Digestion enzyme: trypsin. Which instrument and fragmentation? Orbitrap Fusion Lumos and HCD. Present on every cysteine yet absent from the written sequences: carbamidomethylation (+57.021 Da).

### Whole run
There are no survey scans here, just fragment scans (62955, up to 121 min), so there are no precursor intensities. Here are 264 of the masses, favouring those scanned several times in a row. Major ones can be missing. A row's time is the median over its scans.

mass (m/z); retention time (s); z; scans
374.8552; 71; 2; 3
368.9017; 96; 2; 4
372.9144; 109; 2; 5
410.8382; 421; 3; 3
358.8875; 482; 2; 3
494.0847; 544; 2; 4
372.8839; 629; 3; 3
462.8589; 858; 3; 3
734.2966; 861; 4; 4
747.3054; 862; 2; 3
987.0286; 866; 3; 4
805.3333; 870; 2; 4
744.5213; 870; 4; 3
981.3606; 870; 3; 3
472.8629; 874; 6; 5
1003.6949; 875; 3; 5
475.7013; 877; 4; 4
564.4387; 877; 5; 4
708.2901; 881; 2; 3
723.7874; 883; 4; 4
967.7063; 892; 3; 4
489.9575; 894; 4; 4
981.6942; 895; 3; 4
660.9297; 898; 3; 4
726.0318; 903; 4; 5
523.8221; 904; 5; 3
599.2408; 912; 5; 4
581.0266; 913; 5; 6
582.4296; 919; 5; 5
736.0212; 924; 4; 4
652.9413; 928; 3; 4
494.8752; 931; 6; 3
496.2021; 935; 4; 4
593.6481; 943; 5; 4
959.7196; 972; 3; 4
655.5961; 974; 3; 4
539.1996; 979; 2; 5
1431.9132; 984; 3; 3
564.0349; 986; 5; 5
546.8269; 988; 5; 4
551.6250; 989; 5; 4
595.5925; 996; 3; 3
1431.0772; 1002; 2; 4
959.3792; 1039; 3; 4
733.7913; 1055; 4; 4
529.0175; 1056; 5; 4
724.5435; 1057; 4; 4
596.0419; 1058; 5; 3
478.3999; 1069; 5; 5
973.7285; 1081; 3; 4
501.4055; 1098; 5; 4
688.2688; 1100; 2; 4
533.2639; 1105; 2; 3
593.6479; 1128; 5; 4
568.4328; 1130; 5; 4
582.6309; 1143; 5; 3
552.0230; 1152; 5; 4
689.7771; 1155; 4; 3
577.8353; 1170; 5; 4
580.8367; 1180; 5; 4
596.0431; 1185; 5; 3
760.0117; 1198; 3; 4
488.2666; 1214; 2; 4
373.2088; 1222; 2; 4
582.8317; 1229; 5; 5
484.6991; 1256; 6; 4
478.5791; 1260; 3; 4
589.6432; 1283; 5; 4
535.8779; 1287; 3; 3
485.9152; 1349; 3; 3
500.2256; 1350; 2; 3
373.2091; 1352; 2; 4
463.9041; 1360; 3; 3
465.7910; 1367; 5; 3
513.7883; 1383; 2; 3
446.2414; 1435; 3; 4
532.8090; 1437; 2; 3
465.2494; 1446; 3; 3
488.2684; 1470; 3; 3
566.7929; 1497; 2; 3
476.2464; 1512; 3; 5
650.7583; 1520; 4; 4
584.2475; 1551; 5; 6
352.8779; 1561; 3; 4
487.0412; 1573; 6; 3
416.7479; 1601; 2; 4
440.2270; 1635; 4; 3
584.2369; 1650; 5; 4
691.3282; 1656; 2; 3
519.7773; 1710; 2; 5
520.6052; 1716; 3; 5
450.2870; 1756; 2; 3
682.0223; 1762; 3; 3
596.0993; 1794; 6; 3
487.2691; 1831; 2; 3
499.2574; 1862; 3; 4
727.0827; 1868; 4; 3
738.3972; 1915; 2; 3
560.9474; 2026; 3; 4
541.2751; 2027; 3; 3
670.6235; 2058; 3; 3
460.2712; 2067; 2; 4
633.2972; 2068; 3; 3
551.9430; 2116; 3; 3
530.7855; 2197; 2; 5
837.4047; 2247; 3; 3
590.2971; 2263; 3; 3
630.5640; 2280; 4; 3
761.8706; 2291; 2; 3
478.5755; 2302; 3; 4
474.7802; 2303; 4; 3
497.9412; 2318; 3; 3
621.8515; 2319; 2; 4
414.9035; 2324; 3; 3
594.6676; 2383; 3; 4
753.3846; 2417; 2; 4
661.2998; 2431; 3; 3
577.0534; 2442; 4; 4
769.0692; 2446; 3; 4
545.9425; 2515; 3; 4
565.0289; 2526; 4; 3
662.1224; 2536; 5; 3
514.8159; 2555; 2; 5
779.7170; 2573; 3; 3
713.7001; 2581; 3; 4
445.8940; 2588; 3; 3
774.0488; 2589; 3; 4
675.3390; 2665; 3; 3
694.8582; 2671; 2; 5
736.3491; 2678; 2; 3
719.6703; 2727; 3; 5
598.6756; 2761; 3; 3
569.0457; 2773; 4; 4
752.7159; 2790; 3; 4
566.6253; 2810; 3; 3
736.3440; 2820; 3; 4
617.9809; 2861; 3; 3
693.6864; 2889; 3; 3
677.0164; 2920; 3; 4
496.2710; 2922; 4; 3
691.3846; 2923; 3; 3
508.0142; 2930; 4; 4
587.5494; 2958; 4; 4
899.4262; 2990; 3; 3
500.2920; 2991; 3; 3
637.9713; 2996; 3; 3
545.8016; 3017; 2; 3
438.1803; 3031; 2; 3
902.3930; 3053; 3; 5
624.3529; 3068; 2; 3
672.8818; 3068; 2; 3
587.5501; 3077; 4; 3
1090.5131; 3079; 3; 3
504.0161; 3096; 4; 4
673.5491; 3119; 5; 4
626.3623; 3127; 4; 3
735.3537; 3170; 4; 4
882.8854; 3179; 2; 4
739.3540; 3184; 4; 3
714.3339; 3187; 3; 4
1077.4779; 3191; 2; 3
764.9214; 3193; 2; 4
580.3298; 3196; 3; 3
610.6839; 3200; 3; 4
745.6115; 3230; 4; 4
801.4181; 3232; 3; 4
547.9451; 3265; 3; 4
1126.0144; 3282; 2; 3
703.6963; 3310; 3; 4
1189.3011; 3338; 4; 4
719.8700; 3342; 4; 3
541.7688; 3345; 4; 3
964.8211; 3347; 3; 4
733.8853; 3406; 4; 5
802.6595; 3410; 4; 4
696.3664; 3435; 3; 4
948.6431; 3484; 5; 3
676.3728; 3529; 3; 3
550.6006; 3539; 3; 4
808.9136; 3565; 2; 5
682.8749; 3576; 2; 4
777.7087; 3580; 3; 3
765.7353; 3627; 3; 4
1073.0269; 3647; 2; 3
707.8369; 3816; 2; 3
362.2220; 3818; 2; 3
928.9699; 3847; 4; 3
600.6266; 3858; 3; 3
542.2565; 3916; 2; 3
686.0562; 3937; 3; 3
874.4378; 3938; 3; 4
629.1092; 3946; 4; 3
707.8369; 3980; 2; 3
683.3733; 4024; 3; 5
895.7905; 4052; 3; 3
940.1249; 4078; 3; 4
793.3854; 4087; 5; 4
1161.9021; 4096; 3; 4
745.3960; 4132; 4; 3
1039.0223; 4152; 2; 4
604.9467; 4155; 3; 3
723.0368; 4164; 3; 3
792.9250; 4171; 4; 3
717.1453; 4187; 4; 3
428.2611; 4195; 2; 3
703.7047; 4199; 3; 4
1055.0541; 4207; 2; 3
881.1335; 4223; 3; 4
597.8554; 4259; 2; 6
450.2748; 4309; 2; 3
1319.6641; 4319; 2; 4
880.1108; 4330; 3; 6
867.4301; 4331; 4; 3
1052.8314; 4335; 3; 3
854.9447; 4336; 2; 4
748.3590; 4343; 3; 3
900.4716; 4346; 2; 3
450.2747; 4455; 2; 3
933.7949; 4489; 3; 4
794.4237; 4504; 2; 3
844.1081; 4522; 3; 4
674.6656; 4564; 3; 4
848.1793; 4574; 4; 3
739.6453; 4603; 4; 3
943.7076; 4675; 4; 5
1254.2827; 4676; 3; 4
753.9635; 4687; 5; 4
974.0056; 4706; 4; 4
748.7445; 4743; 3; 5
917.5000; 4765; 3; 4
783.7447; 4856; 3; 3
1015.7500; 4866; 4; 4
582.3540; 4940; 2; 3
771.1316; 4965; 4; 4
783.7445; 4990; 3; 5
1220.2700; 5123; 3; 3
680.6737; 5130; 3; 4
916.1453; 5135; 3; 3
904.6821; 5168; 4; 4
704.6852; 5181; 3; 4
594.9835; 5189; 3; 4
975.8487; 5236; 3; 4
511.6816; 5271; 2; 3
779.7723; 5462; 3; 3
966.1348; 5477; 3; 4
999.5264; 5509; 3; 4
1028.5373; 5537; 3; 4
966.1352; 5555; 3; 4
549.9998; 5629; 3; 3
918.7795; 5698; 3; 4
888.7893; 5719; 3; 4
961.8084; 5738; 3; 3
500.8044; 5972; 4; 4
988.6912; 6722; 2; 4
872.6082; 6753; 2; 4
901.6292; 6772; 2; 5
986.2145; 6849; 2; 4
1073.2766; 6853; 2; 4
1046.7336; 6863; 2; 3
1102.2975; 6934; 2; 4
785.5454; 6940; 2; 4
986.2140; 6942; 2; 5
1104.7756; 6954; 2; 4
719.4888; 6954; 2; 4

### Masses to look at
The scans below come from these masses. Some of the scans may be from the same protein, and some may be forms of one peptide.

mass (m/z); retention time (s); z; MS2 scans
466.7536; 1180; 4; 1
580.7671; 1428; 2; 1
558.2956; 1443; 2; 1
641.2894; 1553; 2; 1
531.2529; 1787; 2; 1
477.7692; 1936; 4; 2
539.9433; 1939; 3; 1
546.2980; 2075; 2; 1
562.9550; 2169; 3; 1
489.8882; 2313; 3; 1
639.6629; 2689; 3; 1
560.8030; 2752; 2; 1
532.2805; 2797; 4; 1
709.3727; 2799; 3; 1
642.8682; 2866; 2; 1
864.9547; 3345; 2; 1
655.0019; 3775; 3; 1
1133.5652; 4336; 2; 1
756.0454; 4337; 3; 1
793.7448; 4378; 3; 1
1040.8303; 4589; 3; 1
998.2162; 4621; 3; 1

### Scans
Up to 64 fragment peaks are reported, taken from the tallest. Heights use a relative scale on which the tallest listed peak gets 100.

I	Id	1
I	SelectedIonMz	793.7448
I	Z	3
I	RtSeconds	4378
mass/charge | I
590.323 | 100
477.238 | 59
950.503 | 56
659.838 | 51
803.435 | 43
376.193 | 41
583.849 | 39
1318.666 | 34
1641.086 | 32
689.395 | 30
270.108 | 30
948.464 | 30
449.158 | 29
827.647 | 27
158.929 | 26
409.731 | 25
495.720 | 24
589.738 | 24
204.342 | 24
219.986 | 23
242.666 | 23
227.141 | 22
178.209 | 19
Peptide: LAEIYTEAGLPN[Deamidated]GVFNVLTGSGR
Probability: 90%
Other candidates: nothing close
What each peak is:
270.108  internal PN[Deamidated]G
376.193  y4
477.238  y5
659.838  y13++
689.395  y7
803.435  y8
948.464  b9
950.503  y9
1318.666  y13

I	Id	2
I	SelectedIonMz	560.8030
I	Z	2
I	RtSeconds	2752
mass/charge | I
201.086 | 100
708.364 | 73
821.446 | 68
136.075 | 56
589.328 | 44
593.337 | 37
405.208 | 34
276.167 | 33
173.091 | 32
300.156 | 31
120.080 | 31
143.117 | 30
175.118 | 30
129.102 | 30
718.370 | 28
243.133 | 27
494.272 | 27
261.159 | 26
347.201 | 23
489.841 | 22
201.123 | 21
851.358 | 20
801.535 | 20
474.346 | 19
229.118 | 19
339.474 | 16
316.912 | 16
Peptide: AEVIDVFTAR
Probability: 99%
Other candidates: nothing close
What each peak is:
120.080  imm F
173.091  a2
175.118  y1
201.086  b2
201.123  internal EV-CO
229.118  internal EV
300.156  b3
347.201  y3
494.272  y4
593.337  y5
708.364  y6
821.446  y7

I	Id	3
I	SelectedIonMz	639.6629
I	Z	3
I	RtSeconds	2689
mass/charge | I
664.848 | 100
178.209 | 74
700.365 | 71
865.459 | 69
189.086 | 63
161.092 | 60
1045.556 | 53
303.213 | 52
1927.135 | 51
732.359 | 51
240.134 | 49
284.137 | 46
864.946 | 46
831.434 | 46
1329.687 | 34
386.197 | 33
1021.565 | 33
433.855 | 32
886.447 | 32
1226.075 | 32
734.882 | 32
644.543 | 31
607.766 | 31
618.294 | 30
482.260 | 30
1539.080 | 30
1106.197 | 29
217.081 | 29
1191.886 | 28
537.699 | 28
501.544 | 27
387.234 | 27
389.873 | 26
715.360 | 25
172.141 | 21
Peptide: TSSEIAPWTLVEANDKR
Probability: 90%
Other candidates: nothing close
What each peak is:
161.092  a2
189.086  b2
303.213  y2
664.848  y11++
700.365  y12++
732.359  y6
831.434  y7
864.946  y15++
1045.556  y9

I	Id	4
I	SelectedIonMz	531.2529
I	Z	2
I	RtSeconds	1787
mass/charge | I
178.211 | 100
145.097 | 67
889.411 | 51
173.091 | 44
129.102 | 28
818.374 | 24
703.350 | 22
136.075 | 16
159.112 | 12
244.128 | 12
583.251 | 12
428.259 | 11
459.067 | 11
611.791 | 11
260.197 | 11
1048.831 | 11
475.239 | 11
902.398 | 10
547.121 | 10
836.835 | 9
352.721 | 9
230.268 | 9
Peptide: TAADDINWR
Probability: 99%
Other candidates: nothing close
What each peak is:
145.097  a2
173.091  b2
244.128  b3
475.239  y3
703.350  y5
818.374  y6
889.411  y7

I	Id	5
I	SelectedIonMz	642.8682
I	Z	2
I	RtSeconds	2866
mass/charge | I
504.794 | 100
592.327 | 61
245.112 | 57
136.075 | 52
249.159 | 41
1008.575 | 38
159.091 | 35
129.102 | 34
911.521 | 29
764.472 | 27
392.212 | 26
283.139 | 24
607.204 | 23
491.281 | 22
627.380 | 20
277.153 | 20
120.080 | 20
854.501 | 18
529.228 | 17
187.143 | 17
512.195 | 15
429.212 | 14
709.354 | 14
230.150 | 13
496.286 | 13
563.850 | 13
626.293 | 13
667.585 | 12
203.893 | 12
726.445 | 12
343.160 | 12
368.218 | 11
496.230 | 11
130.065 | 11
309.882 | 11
Peptide: unidentified

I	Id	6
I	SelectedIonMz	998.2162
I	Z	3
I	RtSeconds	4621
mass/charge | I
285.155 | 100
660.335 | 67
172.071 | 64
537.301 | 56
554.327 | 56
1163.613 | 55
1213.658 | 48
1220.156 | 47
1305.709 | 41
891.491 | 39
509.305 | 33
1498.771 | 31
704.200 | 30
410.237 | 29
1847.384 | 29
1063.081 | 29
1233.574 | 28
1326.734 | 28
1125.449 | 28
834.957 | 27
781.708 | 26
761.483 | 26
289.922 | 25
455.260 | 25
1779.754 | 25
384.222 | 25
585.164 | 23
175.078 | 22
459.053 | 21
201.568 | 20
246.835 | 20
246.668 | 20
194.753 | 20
Peptide: GNLVAVISDGTAILGLGDLGPLASKPVMEGK
Probability: 90%
Other candidates: nothing close
What each peak is:
172.071  b2
285.155  b3
384.222  b4
455.260  b5
537.301  b6-NH3
554.327  b6
660.335  y6
834.957  y17++
891.491  y18++
1163.613  y24++
1213.658  y12
1220.156  y25++
1326.734  y13

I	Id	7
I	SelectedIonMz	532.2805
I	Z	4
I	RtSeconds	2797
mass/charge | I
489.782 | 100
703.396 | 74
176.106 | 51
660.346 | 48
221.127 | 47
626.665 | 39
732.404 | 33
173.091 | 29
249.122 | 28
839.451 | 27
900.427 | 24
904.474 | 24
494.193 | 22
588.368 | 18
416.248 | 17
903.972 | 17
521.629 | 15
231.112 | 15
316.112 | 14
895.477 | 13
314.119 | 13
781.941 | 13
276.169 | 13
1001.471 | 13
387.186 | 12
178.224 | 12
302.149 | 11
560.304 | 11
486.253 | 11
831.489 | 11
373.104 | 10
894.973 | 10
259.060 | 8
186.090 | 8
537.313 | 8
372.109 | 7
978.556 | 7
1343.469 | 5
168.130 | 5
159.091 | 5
Peptide: FTAEDVKEIDFKDLNTLK
Probability: 99%
Other candidates: nothing close
What each peak is:
173.091  internal TA
221.127  a2
231.112  b2-H2O
249.122  b2
276.169  internal FK
302.149  b3-H2O
316.112  internal AED
416.248  y7++
486.253  internal KEID
489.782  y8++
521.629  y13+++
588.368  y5
626.665  y16+++
660.346  y17+++
703.396  y6
732.404  y12++
781.941  y13++
831.489  y7
839.451  y14++
894.973  y15-H2O++
895.477  y15-H2O++ isotope
903.972  y15++
904.474  y15++ isotope
978.556  y8

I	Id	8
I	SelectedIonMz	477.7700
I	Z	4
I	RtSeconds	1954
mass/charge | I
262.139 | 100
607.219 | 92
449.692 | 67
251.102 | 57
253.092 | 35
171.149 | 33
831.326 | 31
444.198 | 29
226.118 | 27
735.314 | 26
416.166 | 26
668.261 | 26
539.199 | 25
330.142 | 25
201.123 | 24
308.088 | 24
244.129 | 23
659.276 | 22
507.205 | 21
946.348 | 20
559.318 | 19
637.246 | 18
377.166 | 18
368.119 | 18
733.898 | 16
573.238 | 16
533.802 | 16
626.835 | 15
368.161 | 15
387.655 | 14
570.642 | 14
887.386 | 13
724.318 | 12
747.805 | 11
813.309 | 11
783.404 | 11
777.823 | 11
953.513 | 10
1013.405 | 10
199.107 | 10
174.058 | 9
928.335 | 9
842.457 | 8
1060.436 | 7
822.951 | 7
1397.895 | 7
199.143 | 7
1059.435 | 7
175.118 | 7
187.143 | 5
Peptide: VVDKTLADLGLSHAGNVAK
Probability: 90%
Other candidates: nothing close
What each peak is:
171.149  a2
199.143  b2
201.123  y2-NH3
533.802  y11++
559.318  y6
570.642  y17+++
626.835  y13++
733.898  y15++
783.404  y8
842.457  b8
953.513  y10

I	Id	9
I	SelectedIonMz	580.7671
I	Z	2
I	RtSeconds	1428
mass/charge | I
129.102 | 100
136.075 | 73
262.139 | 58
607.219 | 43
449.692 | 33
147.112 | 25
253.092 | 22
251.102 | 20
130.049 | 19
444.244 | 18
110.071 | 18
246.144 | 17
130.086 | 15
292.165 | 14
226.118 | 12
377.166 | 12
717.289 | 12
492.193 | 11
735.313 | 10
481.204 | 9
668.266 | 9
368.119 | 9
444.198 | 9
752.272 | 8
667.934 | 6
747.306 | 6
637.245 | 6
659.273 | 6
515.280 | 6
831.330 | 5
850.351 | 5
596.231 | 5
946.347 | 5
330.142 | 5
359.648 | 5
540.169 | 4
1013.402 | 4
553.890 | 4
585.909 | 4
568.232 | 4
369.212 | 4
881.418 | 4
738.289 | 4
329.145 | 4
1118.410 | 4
Peptide: MQEAGEAPTVQ
Probability: 65%
Other candidates: nothing close
What each peak is:
130.049  y1-NH3
246.144  y2
444.244  y4
515.280  y5
717.289  b7

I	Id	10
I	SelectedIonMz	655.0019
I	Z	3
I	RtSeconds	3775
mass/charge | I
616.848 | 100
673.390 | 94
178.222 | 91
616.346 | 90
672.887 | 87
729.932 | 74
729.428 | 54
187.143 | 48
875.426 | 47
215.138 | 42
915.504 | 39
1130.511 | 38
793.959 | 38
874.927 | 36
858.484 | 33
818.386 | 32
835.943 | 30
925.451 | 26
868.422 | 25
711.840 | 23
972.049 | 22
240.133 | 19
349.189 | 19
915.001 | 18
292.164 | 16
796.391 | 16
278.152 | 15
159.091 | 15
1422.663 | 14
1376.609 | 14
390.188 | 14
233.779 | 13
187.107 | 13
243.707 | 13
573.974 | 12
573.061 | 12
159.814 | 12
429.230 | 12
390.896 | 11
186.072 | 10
Peptide: LTLDVYKDFGFSDIAMK
Probability: 90%
Other candidates: nothing close
What each peak is:
187.143  a2
215.138  b2
278.152  y2
349.189  y3
429.230  internal TLDV
818.386  y14++
868.422  y8
874.927  y15++
875.426  y15++ isotope
925.451  y16++
1130.511  y10

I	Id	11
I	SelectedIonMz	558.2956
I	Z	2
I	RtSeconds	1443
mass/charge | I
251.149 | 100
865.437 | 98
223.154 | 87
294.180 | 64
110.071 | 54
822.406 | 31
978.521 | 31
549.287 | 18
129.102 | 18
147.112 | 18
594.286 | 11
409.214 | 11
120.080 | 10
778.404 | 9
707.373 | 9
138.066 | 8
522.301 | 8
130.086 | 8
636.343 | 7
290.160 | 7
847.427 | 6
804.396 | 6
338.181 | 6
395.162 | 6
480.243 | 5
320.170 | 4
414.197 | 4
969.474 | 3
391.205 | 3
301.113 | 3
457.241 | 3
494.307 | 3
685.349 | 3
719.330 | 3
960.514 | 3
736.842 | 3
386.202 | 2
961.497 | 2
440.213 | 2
Peptide: HLSAINADFK
Probability: 99%
Other candidates: nothing close
What each peak is:
110.071  imm H
120.080  imm F
129.102  y1-H2O
130.086  y1-NH3
147.112  y1
223.154  a2
251.149  b2
294.180  y2
301.113  internal NAD
320.170  b3-H2O
338.181  b3
386.202  internal SAIN
391.205  b4-H2O
409.214  b4
414.197  internal INAD
480.243  y4
494.307  a5
522.301  b5
549.287  p-H2O++
594.286  y5
636.343  b6
707.373  b7
778.404  y7
804.396  b8-H2O
822.406  b8
847.427  y8-H2O
865.437  y8
960.514  y9-H2O
961.497  y9-NH3
969.474  b9
978.521  y9

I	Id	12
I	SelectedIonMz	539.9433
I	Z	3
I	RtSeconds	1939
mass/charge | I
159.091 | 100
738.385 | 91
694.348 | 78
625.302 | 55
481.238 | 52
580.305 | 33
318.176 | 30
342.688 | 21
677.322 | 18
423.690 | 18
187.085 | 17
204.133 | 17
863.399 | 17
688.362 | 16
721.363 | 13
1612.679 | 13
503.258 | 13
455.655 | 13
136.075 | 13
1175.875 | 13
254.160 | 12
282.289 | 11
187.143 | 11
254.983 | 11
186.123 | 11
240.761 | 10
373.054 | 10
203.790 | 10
Peptide: NQRPELWNVYNGK
Probability: 99%
Other candidates: nothing close
What each peak is:
136.075  imm Y
159.091  imm W
186.123  y2-H2O
204.133  y2
254.160  internal RP
318.176  y3
481.238  y4
580.305  y5
625.302  b5
677.322  y6-NH3
688.362  y11++
694.348  y6
721.363  b6-NH3
738.385  b6
863.399  y7-NH3

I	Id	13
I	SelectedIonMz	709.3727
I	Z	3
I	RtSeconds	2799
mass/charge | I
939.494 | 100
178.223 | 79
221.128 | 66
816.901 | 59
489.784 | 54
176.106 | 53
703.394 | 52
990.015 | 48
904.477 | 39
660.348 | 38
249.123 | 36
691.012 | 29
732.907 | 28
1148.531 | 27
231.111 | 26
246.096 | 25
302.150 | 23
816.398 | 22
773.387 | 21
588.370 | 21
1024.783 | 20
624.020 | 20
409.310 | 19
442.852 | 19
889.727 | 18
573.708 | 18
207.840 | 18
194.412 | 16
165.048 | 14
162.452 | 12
Same neutral mass as scan 7, at another charge and at about the same time. Recurring here: that scan's b2, y5, y6, y8++ and y17+++.
Peptide: FTAEDVKEIDFKDLNTLK
Probability: 90%
Other candidates: nothing close
What each peak is:
221.128  a2
231.111  b2-H2O
249.123  b2
302.150  b3-H2O
489.784  y8++
588.370  y5
660.348  y17+++
703.394  y6
773.387  b7-H2O
939.494  y16++
990.015  y17++
1148.531  b10

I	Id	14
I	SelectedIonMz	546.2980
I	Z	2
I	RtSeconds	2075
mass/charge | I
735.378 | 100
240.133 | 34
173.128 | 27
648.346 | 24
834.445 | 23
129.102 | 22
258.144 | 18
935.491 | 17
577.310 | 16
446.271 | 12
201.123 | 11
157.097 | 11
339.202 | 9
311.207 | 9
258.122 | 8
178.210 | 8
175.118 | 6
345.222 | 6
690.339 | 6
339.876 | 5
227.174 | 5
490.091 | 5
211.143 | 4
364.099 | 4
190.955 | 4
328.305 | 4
Peptide: GVTVSAMTGLR
Probability: 99%
Other candidates: nothing close
What each peak is:
129.102  a2
157.097  b2
173.128  internal VT-CO
175.118  y1
201.123  internal VT
240.133  b3-H2O
258.144  b3
339.202  b4-H2O
345.222  y3
446.271  y4
577.310  y5
648.346  y6
735.378  y7
834.445  y8
935.491  y9

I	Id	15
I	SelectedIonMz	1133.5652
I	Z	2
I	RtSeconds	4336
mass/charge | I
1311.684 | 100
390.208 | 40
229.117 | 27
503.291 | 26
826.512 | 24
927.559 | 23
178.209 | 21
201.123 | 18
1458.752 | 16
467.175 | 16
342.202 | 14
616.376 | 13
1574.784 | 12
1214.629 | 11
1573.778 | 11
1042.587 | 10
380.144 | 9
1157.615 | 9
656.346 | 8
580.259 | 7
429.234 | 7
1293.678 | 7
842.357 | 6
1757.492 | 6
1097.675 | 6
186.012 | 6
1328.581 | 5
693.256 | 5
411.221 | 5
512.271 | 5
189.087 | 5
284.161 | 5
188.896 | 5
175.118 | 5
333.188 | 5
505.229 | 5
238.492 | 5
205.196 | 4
Peptide: DLLSTYDFPGDDTPIIIGSAR
Probability: 99%
Other candidates: nothing close
What each peak is:
175.118  y1
189.087  internal ST
201.123  a2
229.117  b2
333.188  y3
342.202  b3
380.144  internal TYD
390.208  y4
411.221  b4-H2O
429.234  b4
467.175  internal STYD
503.291  y5
512.271  b5-H2O
616.376  y6
656.346  y13++
826.512  y8
927.559  y9
1042.587  y10
1157.615  y11
1214.629  y12
1293.678  y13-H2O
1311.684  y13
1458.752  y14
1573.778  y15
1574.784  y15 isotope

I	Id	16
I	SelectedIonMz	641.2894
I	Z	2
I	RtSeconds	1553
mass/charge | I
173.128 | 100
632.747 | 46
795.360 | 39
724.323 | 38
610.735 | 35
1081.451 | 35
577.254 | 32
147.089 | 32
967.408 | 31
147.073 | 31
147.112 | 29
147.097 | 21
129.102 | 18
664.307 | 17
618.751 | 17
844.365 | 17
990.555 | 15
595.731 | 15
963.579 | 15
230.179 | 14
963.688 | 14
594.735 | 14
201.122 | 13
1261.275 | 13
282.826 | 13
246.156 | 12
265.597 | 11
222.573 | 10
Peptide: SINGDAFSDEAR
Probability: 99%
Other candidates: nothing close
What each peak is:
173.128  a2
201.122  b2
246.156  y2
577.254  y5
724.323  y6
795.360  y7
967.408  y9
1081.451  y10

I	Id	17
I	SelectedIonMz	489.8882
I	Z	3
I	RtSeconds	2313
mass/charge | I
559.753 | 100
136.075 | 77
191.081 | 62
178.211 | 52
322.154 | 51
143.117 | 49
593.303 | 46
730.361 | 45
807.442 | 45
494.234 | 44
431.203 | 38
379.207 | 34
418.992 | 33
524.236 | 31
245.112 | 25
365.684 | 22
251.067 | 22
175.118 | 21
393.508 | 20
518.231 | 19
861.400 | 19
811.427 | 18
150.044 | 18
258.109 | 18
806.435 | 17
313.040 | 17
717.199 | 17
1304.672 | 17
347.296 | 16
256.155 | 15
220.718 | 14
Peptide: YWAGEMHVDGFR
Probability: 99%
Other candidates: nothing close
What each peak is:
136.075  imm Y
175.118  y1
258.109  internal AGE
322.154  a2
365.684  y6++
379.207  y3
431.203  y7++
494.234  y4
524.236  y9++
559.753  y10++
593.303  y5
730.361  y6
861.400  y7

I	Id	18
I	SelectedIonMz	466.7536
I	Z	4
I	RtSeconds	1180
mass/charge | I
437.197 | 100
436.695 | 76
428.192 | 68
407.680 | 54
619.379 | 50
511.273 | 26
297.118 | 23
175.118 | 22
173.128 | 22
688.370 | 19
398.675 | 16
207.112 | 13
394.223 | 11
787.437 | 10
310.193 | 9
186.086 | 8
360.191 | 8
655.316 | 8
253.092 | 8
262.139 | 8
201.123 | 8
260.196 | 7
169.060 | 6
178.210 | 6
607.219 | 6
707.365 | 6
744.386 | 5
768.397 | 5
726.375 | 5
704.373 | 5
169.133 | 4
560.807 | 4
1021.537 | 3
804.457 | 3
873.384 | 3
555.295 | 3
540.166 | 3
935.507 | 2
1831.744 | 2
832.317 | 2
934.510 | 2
Peptide: SLKEGQTVSFVAERGQK
Probability: 90%
Other candidates: nothing close
What each peak is:
173.128  a2
201.123  b2
394.223  y7++
511.273  y9++
555.295  y15+++
560.807  y10++
688.370  y6
726.375  b7-H2O
744.386  b7
768.397  y14++
787.437  y7
934.510  y8
1021.537  y9

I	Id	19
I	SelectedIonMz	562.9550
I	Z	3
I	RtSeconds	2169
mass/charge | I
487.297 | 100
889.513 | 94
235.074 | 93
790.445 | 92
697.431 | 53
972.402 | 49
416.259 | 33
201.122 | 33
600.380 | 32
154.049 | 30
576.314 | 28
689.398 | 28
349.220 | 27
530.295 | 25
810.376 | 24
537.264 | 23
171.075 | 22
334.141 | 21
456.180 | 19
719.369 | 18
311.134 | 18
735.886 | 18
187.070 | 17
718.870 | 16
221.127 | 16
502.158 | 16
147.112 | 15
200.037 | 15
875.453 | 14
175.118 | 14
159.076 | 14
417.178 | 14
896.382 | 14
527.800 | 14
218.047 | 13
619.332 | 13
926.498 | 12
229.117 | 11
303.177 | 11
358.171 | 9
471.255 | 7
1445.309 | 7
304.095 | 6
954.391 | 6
Peptide: ESGMDLKNDPLALQR
Probability: 99%
Other candidates: nothing close
What each peak is:
175.118  y1
303.177  y2
304.095  internal GMD
349.220  y6++
358.171  internal KND
416.259  y3
417.178  internal GMDL
471.255  internal DLKN
487.297  y4
502.158  b5-H2O
527.800  y9++
600.380  y5
697.431  y6
735.886  y13++
926.498  y8
972.402  b9-H2O

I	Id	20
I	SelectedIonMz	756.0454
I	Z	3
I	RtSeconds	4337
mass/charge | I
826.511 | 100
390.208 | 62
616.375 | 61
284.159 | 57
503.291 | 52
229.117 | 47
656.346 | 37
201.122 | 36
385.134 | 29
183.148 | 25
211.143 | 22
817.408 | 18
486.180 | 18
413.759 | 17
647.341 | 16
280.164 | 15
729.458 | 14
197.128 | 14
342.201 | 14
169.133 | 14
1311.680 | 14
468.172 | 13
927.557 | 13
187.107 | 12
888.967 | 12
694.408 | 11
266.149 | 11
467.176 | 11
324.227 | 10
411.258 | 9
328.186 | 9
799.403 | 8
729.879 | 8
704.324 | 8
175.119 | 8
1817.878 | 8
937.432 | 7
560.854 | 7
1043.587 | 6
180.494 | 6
The same neutral mass as scan 15, in a different charge state and at about the same time. The peaks in common include scan 15's y1, y4, y5, y6, y8, y9, y13 and y13++.
Peptide: DLLSTYDFPGDDTPIIIGSAR
Probability: 99%
Other candidates: nothing close
What each peak is:
175.119  y1
183.148  internal PI-CO
201.122  a2
211.143  internal PI
229.117  b2
324.227  internal PII
342.201  b3
385.134  internal PGDD
390.208  y4
413.759  y8++
467.176  internal STYD
486.180  internal PGDDT
503.291  y5
616.375  y6
647.341  y13-H2O++
656.346  y13++
729.458  y7
729.879  y14++
826.511  y8
927.557  y9
937.432  b8-H2O
1311.680  y13

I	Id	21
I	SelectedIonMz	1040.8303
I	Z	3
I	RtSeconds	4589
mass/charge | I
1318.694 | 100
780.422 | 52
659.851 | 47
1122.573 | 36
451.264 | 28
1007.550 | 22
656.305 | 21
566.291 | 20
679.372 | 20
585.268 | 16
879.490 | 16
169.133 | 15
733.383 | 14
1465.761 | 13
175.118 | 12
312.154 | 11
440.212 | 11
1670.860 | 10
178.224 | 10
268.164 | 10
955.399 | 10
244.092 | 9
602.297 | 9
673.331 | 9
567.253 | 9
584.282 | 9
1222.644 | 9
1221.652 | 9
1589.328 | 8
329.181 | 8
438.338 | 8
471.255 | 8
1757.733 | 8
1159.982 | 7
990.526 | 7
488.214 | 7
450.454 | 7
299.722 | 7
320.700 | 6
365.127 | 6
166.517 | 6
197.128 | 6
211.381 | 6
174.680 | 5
Peptide: ATIANMAPEYGATCGFFPVDQVTLDYLR
Probability: 99%
Other candidates: nothing close
What each peak is:
169.133  internal PV-CO
175.118  y1
197.128  internal PV
244.092  internal DQ
268.164  b3-H2O
312.154  internal PVD
329.181  internal QVT
365.127  internal CGF
440.212  internal PVDQ
451.264  y3
471.255  b5
566.291  y4
584.282  b6-H2O
585.268  b6-NH3
602.297  b6
656.305  b7-NH3
659.851  y11++
673.331  b7
679.372  y5
733.383  y12++
780.422  y6
879.490  y7
990.526  y8-NH3
1007.550  y8
1122.573  y9
1221.652  y10
1318.694  y11
1465.761  y12

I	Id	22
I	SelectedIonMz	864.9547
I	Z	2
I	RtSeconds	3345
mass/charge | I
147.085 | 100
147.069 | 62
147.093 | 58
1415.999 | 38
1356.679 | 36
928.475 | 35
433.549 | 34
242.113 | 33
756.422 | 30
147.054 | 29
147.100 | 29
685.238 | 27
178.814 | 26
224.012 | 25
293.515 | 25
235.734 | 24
Peptide: ASTIIDLSGDEPELIR
Probability: 60%
Other candidates: nothing close
What each peak is:
242.113  b3-H2O
756.422  y6
928.475  y8
1356.679  y12

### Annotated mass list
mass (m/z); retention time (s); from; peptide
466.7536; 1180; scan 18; SLKEGQTVSFVAERGQK
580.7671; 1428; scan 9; MQEAGEAPTVQ (uncertain)
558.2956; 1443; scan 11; HLSAINADFK
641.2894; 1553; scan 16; SINGDAFSDEAR
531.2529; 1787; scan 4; TAADDINWR
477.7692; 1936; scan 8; VVDKTLADLGLSHAGNVAK
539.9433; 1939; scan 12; NQRPELWNVYNGK
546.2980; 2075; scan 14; GVTVSAMTGLR
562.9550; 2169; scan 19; ESGMDLKNDPLALQR
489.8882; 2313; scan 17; YWAGEMHVDGFR
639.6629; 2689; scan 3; TSSEIAPWTLVEANDKR
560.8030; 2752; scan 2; AEVIDVFTAR
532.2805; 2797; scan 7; FTAEDVKEIDFKDLNTLK
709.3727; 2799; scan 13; FTAEDVKEIDFKDLNTLK
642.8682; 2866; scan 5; unknown
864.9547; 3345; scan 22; ASTIIDLSGDEPELIR (uncertain)
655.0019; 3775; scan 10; LTLDVYKDFGFSDIAMK
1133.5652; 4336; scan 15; DLLSTYDFPGDDTPIIIGSAR
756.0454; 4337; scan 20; DLLSTYDFPGDDTPIIIGSAR
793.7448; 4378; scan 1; LAEIYTEAGLPN[Deamidated]GVFNVLTGSGR
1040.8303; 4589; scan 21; ATIANMAPEYGATCGFFPVDQVTLDYLR
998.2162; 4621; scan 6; GNLVAVISDGTAILGLGDLGPLASKPVMEGK